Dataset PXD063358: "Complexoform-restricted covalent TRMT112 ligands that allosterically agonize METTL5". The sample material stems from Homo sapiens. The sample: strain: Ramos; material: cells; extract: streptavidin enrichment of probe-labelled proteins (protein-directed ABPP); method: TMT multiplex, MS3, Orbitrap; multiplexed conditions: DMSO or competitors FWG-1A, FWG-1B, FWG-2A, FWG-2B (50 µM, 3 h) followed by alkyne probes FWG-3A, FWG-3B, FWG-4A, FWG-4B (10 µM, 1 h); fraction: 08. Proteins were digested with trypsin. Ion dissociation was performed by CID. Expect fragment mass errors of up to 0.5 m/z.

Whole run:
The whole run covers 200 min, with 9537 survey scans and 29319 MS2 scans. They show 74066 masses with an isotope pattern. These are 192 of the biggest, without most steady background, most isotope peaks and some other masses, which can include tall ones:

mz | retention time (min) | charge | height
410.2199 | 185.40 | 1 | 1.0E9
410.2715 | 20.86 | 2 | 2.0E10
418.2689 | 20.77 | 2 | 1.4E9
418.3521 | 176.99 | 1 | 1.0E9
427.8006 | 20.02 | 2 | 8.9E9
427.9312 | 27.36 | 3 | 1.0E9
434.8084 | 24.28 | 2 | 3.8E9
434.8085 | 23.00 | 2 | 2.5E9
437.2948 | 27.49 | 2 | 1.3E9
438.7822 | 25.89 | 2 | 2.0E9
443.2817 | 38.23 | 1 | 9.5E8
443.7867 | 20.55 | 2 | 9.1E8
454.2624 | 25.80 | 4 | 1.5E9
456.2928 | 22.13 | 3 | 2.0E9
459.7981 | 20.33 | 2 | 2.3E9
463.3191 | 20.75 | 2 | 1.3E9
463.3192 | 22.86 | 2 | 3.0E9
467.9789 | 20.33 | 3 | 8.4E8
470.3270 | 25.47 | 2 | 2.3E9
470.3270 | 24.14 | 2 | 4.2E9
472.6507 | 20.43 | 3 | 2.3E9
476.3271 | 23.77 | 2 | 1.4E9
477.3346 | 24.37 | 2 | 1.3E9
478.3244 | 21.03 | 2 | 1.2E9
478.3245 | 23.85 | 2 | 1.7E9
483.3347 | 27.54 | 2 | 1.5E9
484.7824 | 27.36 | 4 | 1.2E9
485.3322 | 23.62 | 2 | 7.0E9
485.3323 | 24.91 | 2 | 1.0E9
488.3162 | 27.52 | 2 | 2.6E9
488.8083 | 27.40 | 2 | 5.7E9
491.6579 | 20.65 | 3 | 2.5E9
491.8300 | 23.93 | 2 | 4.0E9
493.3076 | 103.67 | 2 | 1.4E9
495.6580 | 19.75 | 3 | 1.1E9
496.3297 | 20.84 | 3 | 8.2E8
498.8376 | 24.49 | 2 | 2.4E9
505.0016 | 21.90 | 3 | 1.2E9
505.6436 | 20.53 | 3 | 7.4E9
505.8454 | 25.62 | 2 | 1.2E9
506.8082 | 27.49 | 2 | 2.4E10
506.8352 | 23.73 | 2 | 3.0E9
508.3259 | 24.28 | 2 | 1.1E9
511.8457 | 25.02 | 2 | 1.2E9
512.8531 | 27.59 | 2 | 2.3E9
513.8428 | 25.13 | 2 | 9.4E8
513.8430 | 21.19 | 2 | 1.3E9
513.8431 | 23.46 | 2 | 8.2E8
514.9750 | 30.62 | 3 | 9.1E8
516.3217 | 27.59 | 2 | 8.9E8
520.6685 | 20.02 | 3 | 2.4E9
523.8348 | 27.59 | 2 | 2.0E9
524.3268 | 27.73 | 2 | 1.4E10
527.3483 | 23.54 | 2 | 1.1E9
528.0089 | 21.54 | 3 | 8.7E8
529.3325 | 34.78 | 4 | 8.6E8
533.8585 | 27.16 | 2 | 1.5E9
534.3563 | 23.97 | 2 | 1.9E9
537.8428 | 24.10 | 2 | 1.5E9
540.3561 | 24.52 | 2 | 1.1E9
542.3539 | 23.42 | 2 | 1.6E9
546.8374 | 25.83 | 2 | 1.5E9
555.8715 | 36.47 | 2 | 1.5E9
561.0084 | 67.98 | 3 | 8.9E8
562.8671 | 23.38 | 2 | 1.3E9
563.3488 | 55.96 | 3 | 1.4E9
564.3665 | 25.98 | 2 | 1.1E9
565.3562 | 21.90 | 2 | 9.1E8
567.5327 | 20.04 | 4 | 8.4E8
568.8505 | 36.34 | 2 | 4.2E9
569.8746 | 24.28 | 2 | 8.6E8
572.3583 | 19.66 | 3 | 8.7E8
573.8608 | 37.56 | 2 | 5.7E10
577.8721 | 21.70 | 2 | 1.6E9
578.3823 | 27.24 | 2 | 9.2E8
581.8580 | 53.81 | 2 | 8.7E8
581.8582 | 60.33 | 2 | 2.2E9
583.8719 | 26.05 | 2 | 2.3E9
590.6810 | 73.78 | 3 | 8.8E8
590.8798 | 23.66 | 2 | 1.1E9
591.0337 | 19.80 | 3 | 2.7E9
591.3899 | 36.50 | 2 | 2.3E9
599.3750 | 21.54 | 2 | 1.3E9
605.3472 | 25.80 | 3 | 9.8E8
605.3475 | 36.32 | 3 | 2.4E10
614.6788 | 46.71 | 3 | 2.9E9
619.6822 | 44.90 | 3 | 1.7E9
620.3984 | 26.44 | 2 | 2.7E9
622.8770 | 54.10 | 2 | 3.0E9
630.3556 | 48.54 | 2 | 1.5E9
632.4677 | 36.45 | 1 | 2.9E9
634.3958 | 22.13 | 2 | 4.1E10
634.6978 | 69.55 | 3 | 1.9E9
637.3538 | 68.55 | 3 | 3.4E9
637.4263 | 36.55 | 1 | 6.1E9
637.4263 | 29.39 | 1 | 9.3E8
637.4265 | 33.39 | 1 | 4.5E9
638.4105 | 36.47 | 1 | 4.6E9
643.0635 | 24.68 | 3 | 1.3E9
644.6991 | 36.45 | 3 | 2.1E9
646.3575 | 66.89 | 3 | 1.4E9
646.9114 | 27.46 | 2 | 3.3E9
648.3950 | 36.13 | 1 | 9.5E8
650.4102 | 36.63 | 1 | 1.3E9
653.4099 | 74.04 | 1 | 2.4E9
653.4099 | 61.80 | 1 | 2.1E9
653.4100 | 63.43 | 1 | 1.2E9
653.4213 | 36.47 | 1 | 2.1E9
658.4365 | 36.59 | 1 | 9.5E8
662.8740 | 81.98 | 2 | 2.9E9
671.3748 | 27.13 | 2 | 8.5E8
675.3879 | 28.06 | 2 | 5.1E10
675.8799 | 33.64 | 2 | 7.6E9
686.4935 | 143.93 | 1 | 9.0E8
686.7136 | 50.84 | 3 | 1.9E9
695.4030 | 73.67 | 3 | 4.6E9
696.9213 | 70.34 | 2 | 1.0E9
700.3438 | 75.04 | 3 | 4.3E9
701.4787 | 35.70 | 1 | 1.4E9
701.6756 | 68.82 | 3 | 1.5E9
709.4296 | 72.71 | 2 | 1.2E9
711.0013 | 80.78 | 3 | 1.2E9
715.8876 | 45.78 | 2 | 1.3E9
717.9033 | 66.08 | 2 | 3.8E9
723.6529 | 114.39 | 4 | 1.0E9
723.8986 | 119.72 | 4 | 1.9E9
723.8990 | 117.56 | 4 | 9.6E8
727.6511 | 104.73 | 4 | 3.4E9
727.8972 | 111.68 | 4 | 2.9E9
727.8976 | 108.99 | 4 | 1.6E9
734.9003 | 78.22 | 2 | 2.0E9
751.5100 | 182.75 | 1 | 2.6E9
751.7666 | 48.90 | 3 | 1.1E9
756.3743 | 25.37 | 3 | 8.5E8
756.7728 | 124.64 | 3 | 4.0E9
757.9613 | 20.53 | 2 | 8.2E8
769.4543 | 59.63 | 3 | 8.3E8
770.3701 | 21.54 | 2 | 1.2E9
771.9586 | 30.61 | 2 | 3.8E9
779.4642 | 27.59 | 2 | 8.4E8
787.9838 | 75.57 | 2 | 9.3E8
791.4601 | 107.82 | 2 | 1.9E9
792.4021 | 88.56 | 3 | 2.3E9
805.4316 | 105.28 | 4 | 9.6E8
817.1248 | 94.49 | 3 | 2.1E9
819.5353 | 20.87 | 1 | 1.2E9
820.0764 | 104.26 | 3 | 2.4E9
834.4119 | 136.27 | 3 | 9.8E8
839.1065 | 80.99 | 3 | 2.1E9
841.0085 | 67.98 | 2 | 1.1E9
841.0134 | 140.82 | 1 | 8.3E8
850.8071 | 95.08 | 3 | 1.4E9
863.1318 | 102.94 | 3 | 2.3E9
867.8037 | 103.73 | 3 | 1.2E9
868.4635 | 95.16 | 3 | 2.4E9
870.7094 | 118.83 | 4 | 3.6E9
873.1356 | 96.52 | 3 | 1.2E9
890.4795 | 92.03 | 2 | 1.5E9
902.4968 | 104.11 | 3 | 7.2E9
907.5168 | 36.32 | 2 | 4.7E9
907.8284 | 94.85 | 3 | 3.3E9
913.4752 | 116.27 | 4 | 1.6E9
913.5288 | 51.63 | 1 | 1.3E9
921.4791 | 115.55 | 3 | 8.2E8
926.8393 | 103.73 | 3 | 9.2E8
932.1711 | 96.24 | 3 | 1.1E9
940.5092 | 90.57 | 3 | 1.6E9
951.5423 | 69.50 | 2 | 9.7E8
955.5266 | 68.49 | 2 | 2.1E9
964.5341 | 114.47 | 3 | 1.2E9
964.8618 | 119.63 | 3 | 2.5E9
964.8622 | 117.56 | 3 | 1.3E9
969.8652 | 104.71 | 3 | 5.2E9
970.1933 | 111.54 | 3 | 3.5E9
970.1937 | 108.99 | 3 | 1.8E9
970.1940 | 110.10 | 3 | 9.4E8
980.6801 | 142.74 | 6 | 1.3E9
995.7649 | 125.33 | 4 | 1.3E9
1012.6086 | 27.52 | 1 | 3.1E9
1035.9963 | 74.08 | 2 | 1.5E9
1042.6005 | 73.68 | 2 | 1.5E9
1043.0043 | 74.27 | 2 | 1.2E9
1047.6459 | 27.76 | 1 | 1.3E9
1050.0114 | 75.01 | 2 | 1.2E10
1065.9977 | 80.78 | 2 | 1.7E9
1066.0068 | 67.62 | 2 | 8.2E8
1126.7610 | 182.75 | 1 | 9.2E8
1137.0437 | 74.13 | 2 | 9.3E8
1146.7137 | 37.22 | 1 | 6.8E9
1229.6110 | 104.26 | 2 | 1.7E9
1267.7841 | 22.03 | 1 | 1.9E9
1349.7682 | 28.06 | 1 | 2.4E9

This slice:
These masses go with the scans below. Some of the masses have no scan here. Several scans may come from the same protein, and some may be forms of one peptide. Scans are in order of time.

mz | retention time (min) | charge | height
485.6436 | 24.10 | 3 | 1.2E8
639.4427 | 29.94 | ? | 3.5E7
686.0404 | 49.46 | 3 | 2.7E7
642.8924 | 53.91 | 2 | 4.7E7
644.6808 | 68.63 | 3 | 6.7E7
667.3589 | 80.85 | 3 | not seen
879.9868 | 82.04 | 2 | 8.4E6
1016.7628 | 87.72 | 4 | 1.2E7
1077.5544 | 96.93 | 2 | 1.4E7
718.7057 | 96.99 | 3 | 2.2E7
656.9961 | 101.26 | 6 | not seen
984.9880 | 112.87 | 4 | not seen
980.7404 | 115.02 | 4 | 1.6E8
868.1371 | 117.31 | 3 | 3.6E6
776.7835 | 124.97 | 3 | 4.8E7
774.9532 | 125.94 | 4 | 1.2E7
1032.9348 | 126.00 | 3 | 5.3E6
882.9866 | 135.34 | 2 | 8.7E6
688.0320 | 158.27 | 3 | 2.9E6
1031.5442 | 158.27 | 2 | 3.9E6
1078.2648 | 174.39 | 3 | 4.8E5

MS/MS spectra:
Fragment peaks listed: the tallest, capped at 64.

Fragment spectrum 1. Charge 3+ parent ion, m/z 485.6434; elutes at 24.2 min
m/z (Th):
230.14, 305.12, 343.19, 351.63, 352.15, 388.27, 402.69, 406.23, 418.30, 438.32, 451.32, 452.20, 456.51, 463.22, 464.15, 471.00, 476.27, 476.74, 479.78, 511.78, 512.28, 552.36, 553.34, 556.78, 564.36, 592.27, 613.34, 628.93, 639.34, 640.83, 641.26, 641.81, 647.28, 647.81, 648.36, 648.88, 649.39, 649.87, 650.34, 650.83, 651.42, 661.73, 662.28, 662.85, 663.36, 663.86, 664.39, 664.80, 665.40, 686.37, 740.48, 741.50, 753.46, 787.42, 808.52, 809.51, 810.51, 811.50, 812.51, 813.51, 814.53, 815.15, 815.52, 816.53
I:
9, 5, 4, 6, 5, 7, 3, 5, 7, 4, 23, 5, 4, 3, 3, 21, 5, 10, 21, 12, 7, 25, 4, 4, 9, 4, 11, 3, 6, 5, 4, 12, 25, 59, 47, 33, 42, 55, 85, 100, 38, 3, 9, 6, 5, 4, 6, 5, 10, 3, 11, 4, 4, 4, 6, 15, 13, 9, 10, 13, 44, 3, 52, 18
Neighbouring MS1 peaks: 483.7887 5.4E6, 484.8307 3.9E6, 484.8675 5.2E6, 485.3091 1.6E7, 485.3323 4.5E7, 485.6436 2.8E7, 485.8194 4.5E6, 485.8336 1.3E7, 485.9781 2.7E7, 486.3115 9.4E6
Peak assignments:
ion	m/z
y1	451.32
y2	552.36
b1	418.30
b3-NH3	686.37
prec-H2O+++	479.78
y2 M+1	553.34
Sequences that fit:
1) [+304.2071]-LRETVTK[+304.2071], 90%

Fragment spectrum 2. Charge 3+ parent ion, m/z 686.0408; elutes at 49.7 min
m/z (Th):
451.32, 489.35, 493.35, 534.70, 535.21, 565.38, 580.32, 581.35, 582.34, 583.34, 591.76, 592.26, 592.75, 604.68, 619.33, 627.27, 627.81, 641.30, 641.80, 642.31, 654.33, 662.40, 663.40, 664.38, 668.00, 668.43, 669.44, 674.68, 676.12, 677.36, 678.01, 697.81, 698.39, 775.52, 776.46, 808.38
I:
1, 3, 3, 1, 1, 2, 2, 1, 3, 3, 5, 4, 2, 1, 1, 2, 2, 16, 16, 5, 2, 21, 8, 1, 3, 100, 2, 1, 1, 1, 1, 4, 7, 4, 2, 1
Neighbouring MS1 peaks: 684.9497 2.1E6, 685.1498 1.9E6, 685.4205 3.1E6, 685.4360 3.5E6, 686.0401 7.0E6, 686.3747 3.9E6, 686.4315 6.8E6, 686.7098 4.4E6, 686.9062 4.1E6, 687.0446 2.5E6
Peak assignments:
ion	m/z
y2	565.38
y3	662.40
y4	775.52
b4	627.27
b8++	591.76
b9++	641.80
y3 M+1	663.40
y4 M+1	776.46
Sequences that fit:
1) [+304.2071]-GGAHDYYNVLPNK[+304.2071], 99%

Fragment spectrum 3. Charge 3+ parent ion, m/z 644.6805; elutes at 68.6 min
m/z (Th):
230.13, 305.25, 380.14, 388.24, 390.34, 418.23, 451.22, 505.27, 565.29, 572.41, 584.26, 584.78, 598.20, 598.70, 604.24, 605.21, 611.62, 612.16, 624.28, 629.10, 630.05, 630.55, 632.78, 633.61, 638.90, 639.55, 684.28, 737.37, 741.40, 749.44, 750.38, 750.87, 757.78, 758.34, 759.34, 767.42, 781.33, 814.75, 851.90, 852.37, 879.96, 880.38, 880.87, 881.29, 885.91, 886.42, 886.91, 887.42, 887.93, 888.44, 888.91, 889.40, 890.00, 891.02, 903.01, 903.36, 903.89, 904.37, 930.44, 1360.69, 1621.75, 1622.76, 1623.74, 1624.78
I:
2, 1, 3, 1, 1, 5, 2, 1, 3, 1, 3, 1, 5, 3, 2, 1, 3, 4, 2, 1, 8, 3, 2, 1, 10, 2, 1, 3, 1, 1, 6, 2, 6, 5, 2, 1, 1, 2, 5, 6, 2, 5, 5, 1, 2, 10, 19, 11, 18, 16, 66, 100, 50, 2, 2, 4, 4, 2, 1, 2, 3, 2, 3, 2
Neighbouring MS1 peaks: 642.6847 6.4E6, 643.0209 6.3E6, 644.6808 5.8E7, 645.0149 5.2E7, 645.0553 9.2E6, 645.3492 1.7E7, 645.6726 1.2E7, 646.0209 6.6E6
Peak assignments:
ion	m/z
y1	451.22
y3	565.29
y5	737.37
y6	888.44
y11++	757.78
b1	418.23
b7++	598.20
prec-H2O+++	638.90
Sequences that fit:
1) [+304.2071]-ISVYYNEATGGK[+304.2071] + a sodium ion in place of a proton (+21.982 Da) (site open), 40%

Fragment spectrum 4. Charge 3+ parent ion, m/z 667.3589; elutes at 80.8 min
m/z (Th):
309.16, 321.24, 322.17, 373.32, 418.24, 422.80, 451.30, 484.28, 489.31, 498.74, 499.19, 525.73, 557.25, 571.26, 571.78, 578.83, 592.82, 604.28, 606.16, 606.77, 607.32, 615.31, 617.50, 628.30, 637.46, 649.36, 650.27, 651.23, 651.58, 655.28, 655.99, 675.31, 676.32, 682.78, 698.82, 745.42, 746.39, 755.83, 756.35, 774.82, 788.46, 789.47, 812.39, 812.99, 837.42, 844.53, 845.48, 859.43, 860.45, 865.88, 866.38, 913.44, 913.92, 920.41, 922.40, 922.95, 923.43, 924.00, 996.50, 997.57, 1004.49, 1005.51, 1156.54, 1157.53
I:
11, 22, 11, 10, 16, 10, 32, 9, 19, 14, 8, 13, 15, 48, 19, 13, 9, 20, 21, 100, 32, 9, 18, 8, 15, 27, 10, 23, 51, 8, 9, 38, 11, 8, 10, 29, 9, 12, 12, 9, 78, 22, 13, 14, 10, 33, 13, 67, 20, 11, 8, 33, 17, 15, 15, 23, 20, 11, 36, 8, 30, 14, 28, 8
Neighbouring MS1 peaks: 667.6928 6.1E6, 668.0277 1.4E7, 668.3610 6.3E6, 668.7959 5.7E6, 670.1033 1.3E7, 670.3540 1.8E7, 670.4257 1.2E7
Peak assignments:
ion	m/z
y5	604.28
y6	675.31
y7	788.46
y8	859.43
y9	996.50
y9++	498.74
y10	1156.54
y10++	578.83
y11++	628.30
b1	418.24
b2	489.31
b3	617.50
b4	745.42
b5	844.53
b6	1004.49
b7++	571.26
b8++	606.77
b10++	698.82
b11++	755.83
b12++	812.39
b14++	913.44
y6 M+1	676.32
b4 M+1	746.39
y7 M+1	789.47
b5 M+1	845.48
y8 M+1	860.45
y9 M+1	997.57
b6 M+1	1005.51
y10 M+1	1157.53
Sequences that fit:
1) [+304.2071]-LAQQVC[+57.0215]HAIANISDR, 99%

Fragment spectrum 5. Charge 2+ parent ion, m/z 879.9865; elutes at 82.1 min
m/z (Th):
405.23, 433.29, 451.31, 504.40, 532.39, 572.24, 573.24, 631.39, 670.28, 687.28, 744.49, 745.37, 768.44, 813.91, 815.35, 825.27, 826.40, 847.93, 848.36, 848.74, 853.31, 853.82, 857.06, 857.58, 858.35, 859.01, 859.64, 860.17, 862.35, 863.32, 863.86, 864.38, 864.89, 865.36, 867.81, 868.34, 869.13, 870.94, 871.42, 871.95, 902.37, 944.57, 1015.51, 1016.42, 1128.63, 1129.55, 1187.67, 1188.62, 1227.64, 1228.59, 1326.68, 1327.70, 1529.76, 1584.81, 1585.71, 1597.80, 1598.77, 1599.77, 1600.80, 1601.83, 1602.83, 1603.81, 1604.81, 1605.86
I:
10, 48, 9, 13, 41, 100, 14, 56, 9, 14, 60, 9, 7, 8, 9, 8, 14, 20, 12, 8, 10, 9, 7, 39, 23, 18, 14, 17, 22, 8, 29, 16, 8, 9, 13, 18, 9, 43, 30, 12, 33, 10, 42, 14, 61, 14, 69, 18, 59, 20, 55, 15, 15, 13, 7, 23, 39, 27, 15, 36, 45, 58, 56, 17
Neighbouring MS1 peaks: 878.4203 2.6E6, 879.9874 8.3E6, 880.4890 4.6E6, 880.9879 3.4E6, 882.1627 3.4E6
Peak assignments:
ion	m/z
y4	572.24
y5	687.28
y6	815.35
y7	902.37
y8	1015.51
y9	1128.63
y10	1227.64
y11	1326.68
b1	433.29
b2	532.39
b3	631.39
b4	744.49
b5	857.58
b6	944.57
b8	1187.67
b11	1584.81
y5-NH3	670.28
a1	405.23
a2	504.40
prec-H2O++	870.94
y4 M+1	573.24
b4 M+1	745.37
y8 M+1	1016.42
y9 M+1	1129.55
b8 M+1	1188.62
y10 M+1	1228.59
y11 M+1	1327.70
b11 M+1	1585.71
Sequences that fit:
1) [+304.2071]-QVVILSQDSFYR, 99%

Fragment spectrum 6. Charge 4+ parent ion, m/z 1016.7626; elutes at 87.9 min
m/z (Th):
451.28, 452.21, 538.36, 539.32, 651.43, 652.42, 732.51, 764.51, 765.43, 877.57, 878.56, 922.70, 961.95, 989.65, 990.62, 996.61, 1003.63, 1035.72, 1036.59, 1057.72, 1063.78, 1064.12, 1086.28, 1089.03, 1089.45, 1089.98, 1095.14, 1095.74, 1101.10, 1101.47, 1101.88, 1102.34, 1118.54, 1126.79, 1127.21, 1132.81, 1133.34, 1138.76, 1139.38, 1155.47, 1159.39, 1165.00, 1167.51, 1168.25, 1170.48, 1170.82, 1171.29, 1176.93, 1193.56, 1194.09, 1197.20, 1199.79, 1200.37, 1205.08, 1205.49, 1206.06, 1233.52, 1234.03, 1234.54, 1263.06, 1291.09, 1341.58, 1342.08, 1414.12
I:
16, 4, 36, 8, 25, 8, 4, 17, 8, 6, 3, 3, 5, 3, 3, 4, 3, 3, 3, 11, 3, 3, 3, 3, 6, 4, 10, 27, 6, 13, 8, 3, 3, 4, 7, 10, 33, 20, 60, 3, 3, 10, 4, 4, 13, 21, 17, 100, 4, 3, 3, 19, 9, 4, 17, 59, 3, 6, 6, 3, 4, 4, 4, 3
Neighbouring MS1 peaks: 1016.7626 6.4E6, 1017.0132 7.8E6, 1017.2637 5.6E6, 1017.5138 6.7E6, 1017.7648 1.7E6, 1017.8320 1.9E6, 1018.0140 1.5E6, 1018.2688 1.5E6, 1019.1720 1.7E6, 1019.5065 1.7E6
Peak assignments:
ion	m/z
y1	451.28
y2	538.36
y3	651.43
y4	764.51
y5	877.57
y7	1035.72
y29+++	1101.88
b18++	1205.08
b17-H2O++	1139.38
y20-H2O++ or b29-H2O+++	1095.14
b30+++ or y30-H2O+++	1138.76
y1 M+1	452.21
y2 M+1	539.32
y3 M+1	652.42
y4 M+1	765.43
y5 M+1	878.56
Sequences that fit:
1) [+304.2071]-KEAESC[+57.0215]DC[+57.0215]LQGFQLTHSLGGGTGSGM[+15.9949]GTLLISK[+304.2071], 60%
2) K[+304.2071]EAESC[+57.0215]DC[+57.0215]LQGFQLTHSLGGGTGSGM[+15.9949]GTLLISK[+304.2071], 25%

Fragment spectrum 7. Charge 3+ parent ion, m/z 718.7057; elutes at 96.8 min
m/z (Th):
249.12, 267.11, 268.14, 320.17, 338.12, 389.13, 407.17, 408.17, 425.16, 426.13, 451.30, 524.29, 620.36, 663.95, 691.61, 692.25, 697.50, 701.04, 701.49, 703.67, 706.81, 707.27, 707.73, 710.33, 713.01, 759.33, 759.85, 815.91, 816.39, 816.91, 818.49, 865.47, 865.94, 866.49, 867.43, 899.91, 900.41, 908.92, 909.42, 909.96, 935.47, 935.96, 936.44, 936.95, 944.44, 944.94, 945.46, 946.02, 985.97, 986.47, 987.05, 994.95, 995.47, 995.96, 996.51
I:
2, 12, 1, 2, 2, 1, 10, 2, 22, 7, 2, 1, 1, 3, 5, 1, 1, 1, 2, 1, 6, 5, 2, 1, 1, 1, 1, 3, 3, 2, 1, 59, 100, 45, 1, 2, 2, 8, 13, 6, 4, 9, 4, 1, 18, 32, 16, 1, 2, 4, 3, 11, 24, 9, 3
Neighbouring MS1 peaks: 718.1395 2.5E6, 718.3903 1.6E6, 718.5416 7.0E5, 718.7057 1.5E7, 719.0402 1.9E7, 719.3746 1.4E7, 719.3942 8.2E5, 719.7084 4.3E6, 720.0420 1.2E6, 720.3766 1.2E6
Peak assignments:
ion	m/z
y2	267.11
y3	338.12
y4	425.16
b12++	815.91
b13++	865.94
b14++	909.42
b15++	944.94
b16++	995.47
y2-H2O	249.12
y4-H2O	407.17
b15-H2O++	935.47
y4-H2O M+1	408.17
y4 M+1	426.13
Sequences that fit:
1) [+304.2071]-LTTPTYGDLNHLVSATM[+15.9949], 99%

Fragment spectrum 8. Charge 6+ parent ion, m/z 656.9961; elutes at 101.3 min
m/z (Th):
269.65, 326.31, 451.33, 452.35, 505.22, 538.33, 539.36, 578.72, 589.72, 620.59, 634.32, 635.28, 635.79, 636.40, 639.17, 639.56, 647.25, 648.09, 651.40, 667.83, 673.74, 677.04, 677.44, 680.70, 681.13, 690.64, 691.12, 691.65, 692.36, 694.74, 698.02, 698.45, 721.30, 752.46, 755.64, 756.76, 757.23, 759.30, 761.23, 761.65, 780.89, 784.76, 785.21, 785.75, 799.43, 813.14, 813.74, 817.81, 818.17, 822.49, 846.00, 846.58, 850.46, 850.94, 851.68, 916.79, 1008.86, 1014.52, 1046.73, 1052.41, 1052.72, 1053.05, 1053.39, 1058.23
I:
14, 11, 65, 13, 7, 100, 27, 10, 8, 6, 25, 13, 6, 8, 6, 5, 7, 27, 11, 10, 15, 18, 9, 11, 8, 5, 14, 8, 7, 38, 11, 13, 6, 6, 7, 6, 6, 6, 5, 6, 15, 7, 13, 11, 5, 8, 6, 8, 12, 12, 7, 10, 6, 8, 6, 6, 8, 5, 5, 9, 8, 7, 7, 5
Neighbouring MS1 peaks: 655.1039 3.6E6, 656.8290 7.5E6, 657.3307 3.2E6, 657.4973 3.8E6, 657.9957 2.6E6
Peak assignments:
ion	m/z
y1	451.33
y2	538.33
y2++	269.65
y3	651.40
y3++	326.31
b2	505.22
b3	634.32
b4	721.30
y1 M+1	452.35
y2 M+1	539.36
b3 M+1	635.28
Sequences that fit:
1) [+304.2071]-EAESC[+57.0215]DC[+57.0215]LQGFQLTHSLGGGTGSGM[+15.9949]GTLLISK[+304.2071] via the M+1 peak, 80%
2) [+304.2071]-EAESC[+57.0215]DC[+57.0215]LQGFQLTHSLGGGTGSGM[+15.9949]GTLLLSK[+304.2071] via the M+1 peak, 10%

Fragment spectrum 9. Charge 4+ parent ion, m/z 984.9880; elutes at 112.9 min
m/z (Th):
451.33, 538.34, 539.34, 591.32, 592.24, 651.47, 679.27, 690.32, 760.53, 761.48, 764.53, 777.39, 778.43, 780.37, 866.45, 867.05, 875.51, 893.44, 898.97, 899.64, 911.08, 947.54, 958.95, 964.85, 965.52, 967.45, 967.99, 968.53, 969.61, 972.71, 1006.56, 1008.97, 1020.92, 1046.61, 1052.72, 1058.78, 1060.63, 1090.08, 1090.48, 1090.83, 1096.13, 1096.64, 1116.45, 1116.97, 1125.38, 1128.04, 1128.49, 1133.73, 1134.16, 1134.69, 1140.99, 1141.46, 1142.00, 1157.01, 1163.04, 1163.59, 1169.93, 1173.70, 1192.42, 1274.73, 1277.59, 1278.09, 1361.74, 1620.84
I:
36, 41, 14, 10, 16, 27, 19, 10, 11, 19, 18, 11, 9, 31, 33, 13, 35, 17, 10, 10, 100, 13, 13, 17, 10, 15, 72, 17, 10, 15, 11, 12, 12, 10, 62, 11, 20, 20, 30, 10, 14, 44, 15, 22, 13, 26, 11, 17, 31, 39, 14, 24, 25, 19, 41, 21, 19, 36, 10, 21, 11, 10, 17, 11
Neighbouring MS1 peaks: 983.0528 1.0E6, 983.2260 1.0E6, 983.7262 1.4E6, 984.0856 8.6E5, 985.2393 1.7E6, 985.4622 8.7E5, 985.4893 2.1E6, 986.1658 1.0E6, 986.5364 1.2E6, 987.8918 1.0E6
Peak assignments:
ion	m/z
y1	451.33
y2	538.34
y3	651.47
y4	764.53
b17++	1141.46
b18++	1169.93
b21++	1277.59
a7	1128.49
y2 M+1	539.34
Sequences that fit:
1) [+304.2071]-EAESC[+57.0215]DC[+57.0215]LQGFQLTHSLGGGTGSGM[+15.9949]GTLLISK[+304.2071] via the M+1 peak, 60%
2) [+304.2071]-EAESC[+57.0215]DC[+57.0215]LQGFQ[+0.9840]LTHSLGGGTGSGM[+15.9949]GTLLISK[+304.2071], 15%
3) [+304.2071]-EAESC[+57.0215]DC[+57.0215]LQ[+0.9840]GFQLTHSLGGGTGSGM[+15.9949]GTLLISK[+304.2071], 10%

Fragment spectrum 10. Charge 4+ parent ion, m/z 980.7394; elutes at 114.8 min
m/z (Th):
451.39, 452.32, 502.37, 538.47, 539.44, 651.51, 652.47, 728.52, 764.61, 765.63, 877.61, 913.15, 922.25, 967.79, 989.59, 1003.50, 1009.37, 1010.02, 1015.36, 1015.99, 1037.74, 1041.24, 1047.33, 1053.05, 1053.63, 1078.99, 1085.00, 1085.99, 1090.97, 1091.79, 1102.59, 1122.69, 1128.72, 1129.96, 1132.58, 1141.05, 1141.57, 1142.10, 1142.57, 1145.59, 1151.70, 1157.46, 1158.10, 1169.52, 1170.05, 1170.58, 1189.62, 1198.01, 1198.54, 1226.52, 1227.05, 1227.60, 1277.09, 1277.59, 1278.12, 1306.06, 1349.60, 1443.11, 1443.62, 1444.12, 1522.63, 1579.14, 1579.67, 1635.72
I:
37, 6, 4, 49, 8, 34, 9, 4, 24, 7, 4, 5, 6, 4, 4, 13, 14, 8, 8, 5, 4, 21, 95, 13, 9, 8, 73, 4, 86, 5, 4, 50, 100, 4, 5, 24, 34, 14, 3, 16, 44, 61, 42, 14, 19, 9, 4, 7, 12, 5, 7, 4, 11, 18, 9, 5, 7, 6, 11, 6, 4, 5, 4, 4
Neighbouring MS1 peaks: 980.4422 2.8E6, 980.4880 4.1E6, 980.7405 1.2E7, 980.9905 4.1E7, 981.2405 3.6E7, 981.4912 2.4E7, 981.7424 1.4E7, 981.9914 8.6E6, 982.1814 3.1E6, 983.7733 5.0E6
Peak assignments:
ion	m/z
y1	451.39
y2	538.47
y3	651.51
y4	764.61
y5	877.61
b15++	1041.24
b17++	1141.05
b18++	1169.52
b19++	1198.54
b20++	1226.52
b21++	1277.09
b25++	1443.62
y1 M+1	452.32
y2 M+1	539.44
y3 M+1	652.47
y4 M+1	765.63
Sequences that fit:
1) [+304.2071]-EAESC[+57.0215]DC[+57.0215]LQGFQLTHSLGGGTGSGMGTLLISK[+304.2071], 70%
2) [+304.2071]-EAESC[+57.0215]DC[+57.0215]LQGFQLTHSLGGGTGSGMGTLLLSK[+304.2071], 20%

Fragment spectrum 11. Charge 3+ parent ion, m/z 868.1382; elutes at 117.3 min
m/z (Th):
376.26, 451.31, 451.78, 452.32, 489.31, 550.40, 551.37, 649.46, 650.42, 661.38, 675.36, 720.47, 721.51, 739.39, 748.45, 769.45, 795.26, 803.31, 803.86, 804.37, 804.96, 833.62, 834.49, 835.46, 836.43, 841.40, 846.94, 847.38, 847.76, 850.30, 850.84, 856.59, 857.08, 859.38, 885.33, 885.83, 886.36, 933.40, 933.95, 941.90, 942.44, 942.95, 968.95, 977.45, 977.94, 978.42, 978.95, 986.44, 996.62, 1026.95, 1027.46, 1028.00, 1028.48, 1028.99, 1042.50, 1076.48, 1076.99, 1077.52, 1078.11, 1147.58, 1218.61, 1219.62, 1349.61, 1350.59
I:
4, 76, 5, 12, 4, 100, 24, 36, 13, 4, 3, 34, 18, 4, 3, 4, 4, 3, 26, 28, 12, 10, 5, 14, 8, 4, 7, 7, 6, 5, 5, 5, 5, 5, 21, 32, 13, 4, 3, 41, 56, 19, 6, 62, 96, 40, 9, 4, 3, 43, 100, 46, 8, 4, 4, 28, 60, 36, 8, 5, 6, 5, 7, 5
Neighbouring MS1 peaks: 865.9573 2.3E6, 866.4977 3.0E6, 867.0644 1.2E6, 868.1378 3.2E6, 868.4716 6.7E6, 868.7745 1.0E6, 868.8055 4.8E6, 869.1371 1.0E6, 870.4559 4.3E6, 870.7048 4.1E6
Peak assignments:
ion	m/z
y1	451.31
y2	550.40
y3	649.46
y4	720.47
y5	833.62
y6	996.62
b1	376.26
b2	489.31
b4	661.38
b5	748.45
b6	835.46
b9	1147.58
b10	1218.61
b11	1349.61
b11++	675.36
b12++	739.39
b13++	804.37
b14++	885.83
b15++	942.44
b16++	977.94
b17++	1027.46
b18++	1076.99
y2 M+1	551.37
y3 M+1	650.42
y4 M+1	721.51
y5 M+1	834.49
b6 M+1	836.43
b10 M+1	1219.62
b11 M+1	1350.59
Sequences that fit:
1) [+304.2071]-ALGDSSPSQAMQEYIAVVK[+304.2071], 99%

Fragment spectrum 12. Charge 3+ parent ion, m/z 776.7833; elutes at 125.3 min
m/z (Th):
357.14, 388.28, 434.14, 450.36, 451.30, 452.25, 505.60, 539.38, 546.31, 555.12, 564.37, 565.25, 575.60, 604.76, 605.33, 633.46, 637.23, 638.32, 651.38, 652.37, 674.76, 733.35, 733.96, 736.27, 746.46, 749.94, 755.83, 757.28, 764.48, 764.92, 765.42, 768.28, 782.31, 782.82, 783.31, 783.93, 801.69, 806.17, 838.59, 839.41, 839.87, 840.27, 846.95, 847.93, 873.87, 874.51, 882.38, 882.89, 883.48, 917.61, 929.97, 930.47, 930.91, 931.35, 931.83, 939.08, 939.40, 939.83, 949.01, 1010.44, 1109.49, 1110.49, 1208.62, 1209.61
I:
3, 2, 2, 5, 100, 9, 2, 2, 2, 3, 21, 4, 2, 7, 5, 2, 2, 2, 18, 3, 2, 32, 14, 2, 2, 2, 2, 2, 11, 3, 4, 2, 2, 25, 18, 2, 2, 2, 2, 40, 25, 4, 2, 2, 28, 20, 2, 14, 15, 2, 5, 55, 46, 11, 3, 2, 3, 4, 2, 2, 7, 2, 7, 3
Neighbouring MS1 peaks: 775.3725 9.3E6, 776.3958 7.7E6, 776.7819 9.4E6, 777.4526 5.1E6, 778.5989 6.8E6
Peak assignments:
ion	m/z
y1	451.30
y2	564.37
y3	651.38
y4	764.48
b4	605.33
b7	1010.44
b8	1109.49
b9	1208.62
b9++	604.76
b11++	733.35
b12++	782.82
b13++	839.41
b14++	882.89
b15++	939.40
y4-H2O	746.46
b14-H2O++	873.87
b15-H2O++	930.47
y1 M+1	452.25
y2 M+1	565.25
y3 M+1	652.37
b8 M+1	1110.49
b9 M+1	1209.61
Sequences that fit:
1) [+304.2071]-SGGVNQYVVQEVLSIK[+304.2071], 99%

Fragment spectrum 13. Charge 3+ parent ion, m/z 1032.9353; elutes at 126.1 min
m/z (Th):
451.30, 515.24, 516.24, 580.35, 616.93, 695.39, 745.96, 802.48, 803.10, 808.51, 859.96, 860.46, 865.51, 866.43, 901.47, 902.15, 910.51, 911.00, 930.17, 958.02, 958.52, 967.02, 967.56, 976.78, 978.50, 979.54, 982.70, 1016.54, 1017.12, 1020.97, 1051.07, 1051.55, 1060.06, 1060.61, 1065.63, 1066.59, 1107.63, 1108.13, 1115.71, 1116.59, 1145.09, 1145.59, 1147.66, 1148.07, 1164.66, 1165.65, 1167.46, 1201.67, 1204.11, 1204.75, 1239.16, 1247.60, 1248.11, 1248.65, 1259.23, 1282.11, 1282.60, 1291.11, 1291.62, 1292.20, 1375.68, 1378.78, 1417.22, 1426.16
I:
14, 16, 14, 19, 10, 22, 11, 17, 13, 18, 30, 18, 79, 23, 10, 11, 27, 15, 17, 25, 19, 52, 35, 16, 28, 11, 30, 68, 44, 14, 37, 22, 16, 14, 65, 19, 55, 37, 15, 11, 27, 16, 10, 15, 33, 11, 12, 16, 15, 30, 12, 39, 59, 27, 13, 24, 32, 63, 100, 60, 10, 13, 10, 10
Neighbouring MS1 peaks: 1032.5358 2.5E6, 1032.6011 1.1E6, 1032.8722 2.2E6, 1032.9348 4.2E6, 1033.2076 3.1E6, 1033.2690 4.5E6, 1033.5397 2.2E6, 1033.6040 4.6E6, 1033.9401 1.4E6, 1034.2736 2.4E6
Peak assignments:
ion	m/z
y1	451.30
y2	580.35
y3	695.39
y4	808.51
y5	865.51
y6	978.50
y7	1065.63
y8	1164.66
y10	1378.78
y16++	982.70
b6++	616.93
b9++	745.96
b10++	802.48
b11++	859.96
b12++	910.51
b13++	967.02
b14++	1016.54
b15++	1060.06
b17++	1145.09
b18++	1201.67
b19++	1259.23
y8-NH3	1147.66
b5-H2O	1115.71
b12-H2O++	901.47
b13-H2O++	958.02
b15-H2O++	1051.07
b16-H2O++	1107.63
a6	1204.75
y5 M+1	866.43
y6 M+1	979.54
y7 M+1	1066.59
b5-H2O M+1	1116.59
y8 M+1	1165.65
Sequences that fit:
1) [+304.2071]-GK[+304.2071]PEIVGSNLDTLVSIGLDEK[+304.2071], 99%

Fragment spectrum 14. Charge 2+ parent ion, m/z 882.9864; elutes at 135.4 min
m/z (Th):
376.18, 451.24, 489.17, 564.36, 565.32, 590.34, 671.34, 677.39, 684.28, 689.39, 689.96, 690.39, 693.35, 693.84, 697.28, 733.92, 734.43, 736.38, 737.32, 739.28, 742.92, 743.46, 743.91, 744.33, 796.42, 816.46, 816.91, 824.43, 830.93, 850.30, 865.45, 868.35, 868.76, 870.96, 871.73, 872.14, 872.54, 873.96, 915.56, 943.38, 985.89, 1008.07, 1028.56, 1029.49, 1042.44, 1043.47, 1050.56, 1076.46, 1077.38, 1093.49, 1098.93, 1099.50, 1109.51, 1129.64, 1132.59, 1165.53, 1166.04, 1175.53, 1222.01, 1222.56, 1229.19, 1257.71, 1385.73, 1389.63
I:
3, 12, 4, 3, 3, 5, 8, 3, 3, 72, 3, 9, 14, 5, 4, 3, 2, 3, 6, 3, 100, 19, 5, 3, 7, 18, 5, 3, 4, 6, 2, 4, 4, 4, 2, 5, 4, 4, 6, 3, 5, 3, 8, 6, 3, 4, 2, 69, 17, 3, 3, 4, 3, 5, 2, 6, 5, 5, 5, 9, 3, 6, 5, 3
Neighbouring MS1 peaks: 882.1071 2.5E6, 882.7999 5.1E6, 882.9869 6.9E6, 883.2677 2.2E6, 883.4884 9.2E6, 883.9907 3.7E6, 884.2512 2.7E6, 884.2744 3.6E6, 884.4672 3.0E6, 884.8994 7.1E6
Peak assignments:
ion	m/z
y6	737.32
y7	850.30
y9	1076.46
y10	1175.53
y12	1389.63
b1	376.18
b3	590.34
b4	689.39
b6	915.56
b7	1028.56
b8	1129.64
b9	1257.71
b10	1385.73
b4-H2O	671.34
prec-H2O++	873.96
b7 M+1	1029.49
y9 M+1	1077.38
Sequences that fit:
1) [+304.2071]-ALTVPELTQQVFD, 99%

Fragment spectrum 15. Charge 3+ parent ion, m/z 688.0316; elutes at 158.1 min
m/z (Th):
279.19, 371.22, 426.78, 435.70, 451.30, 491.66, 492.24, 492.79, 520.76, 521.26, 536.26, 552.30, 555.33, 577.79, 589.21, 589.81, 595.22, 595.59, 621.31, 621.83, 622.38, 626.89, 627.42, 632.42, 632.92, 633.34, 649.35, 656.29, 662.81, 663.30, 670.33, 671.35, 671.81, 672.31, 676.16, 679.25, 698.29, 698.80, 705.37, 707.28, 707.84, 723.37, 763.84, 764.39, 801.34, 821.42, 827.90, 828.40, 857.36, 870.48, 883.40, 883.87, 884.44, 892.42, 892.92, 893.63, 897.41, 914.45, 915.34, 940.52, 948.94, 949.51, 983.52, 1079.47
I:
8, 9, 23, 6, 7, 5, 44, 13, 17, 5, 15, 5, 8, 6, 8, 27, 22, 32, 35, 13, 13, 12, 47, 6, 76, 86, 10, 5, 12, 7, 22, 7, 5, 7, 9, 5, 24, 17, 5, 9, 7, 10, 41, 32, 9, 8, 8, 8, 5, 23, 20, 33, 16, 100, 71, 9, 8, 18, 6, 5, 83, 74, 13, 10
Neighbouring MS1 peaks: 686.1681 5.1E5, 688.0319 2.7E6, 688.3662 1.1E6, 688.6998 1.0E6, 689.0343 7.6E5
Peak assignments:
ion	m/z
y2	279.19
y4	536.26
y5	649.35
y7	821.42
y10	1079.47
b4	723.37
b5	870.48
b6	983.52
b8++	577.79
b9++	621.31
b10++	671.81
b11++	707.28
b12++	763.84
b13++	827.90
b14++	892.42
b15++	948.94
y5-NH3	632.42
b4-H2O	705.37
b10-H2O++	662.81
Sequences that fit:
1) [+304.2071]-M[+15.9949]AVTFIGNSTAIQELF, 90%

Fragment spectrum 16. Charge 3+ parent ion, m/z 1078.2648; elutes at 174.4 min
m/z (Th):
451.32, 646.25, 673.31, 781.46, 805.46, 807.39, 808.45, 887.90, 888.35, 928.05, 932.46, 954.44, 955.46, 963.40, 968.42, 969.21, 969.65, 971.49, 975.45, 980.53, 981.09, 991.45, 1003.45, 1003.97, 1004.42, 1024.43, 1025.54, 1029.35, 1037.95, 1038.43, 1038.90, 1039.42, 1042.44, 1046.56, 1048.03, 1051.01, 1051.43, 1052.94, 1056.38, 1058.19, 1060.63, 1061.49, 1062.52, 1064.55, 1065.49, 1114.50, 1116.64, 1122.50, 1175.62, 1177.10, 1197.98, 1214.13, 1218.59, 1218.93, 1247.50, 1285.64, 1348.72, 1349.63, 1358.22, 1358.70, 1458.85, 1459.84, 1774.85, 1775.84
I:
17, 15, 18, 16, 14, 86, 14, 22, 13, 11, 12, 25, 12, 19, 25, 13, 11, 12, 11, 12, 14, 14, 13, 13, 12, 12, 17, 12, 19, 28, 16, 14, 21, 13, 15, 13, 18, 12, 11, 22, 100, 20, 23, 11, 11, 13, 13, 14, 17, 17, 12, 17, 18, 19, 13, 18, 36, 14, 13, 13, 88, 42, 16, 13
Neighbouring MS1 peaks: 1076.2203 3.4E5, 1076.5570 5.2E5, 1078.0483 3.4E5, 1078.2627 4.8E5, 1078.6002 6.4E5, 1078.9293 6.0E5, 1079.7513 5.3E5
Peak assignments:
ion	m/z
y7	807.39
y8	954.44
y9	1025.54
y10	1122.50
y12	1348.72
y16	1774.85
y16++	887.90
y19++	1029.35
b4	781.46
b7	1062.52
b8	1175.62
b11	1458.85
b20++	1214.13
b6 or b16++	991.45
y7 M+1	808.45
y8 M+1	955.46
y12 M+1	1349.63
b11 M+1	1459.84
y16 M+1	1775.84
Sequences that fit:
1) [+304.2071]-LFTDPLALLGLPAEEPEPAFPPVLEPR, 90%

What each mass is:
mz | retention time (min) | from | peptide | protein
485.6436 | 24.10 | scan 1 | [+304.2071]-LRETVTK[+304.2071] | NCAPD2
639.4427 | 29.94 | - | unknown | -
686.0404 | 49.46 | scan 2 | [+304.2071]-GGAHDYYNVLPNK[+304.2071] | PM20D2
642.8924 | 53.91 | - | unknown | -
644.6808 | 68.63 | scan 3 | [+304.2071]-ISVYYNEATGGK[+304.2071], carrying a sodium ion in place of a proton (+21.982 Da) at an undetermined site (only a guess) | TUBB, if the peptide is right
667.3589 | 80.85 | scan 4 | [+304.2071]-LAQQVC[+57.0215]HAIANISDR | NCAPD2
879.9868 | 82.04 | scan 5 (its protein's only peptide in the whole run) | [+304.2071]-QVVILSQDSFYR | UCK2 (rests on one peptide)
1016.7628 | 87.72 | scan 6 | [+304.2071]-KEAESC[+57.0215]DC[+57.0215]LQGFQLTHSLGGGTGSGM[+15.9949]GTLLISK[+304.2071] (site uncertain) | TUBB (or a close relative)
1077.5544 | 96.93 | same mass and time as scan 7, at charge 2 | [+304.2071]-LTTPTYGDLNHLVSATM[+15.9949] | TUBB (or a close relative)
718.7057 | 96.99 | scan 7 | [+304.2071]-LTTPTYGDLNHLVSATM[+15.9949] | TUBB (or a close relative)
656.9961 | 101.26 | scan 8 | [+304.2071]-EAESC[+57.0215]DC[+57.0215]LQGFQLTHSLGGGTGSGM[+15.9949]GTLLISK[+304.2071] via the M+1 peak (I or L uncertain) | TUBB (or a close relative)
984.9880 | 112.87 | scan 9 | [+304.2071]-EAESC[+57.0215]DC[+57.0215]LQGFQLTHSLGGGTGSGM[+15.9949]GTLLISK[+304.2071] via the M+1 peak (modification uncertain) | TUBB (or a close relative)
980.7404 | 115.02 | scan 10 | [+304.2071]-EAESC[+57.0215]DC[+57.0215]LQGFQLTHSLGGGTGSGMGTLLISK[+304.2071] (I or L uncertain) | TUBB (or a close relative)
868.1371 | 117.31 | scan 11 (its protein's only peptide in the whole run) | [+304.2071]-ALGDSSPSQAMQEYIAVVK[+304.2071] | ACBD6 (rests on one peptide)
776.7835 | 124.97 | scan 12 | [+304.2071]-SGGVNQYVVQEVLSIK[+304.2071] | NCAPD2
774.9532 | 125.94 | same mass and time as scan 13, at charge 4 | [+304.2071]-GK[+304.2071]PEIVGSNLDTLVSIGLDEK[+304.2071] | NCAPD2
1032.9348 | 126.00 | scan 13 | [+304.2071]-GK[+304.2071]PEIVGSNLDTLVSIGLDEK[+304.2071] | NCAPD2
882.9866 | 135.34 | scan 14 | [+304.2071]-ALTVPELTQQVFD | TUBB
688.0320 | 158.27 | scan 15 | [+304.2071]-M[+15.9949]AVTFIGNSTAIQELF | TUBB
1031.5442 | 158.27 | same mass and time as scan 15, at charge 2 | [+304.2071]-M[+15.9949]AVTFIGNSTAIQELF | TUBB
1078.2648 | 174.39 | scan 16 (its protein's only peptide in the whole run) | [+304.2071]-LFTDPLALLGLPAEEPEPAFPPVLEPR | SIPA1 (rests on one peptide)

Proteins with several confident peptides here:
- Scans 1, 4, 12 and 13: 4 peptides of Condensin complex subunit 1 (NCAPD2, Q15021). These scans cover residues 20-35, 784-804, 811-825 and 849-855 of its 1401 residues.
- Scans 6, 7, 8, 9, 10, 14 and 15: 5 peptides of Tubulin beta chain (TUBB, P07437). These scans cover residues 122-154, 217-233, 283-295 and 363-378 of its 444 residues. 3 of the peptides could also come from a close relative. Scan 3 may belong here too.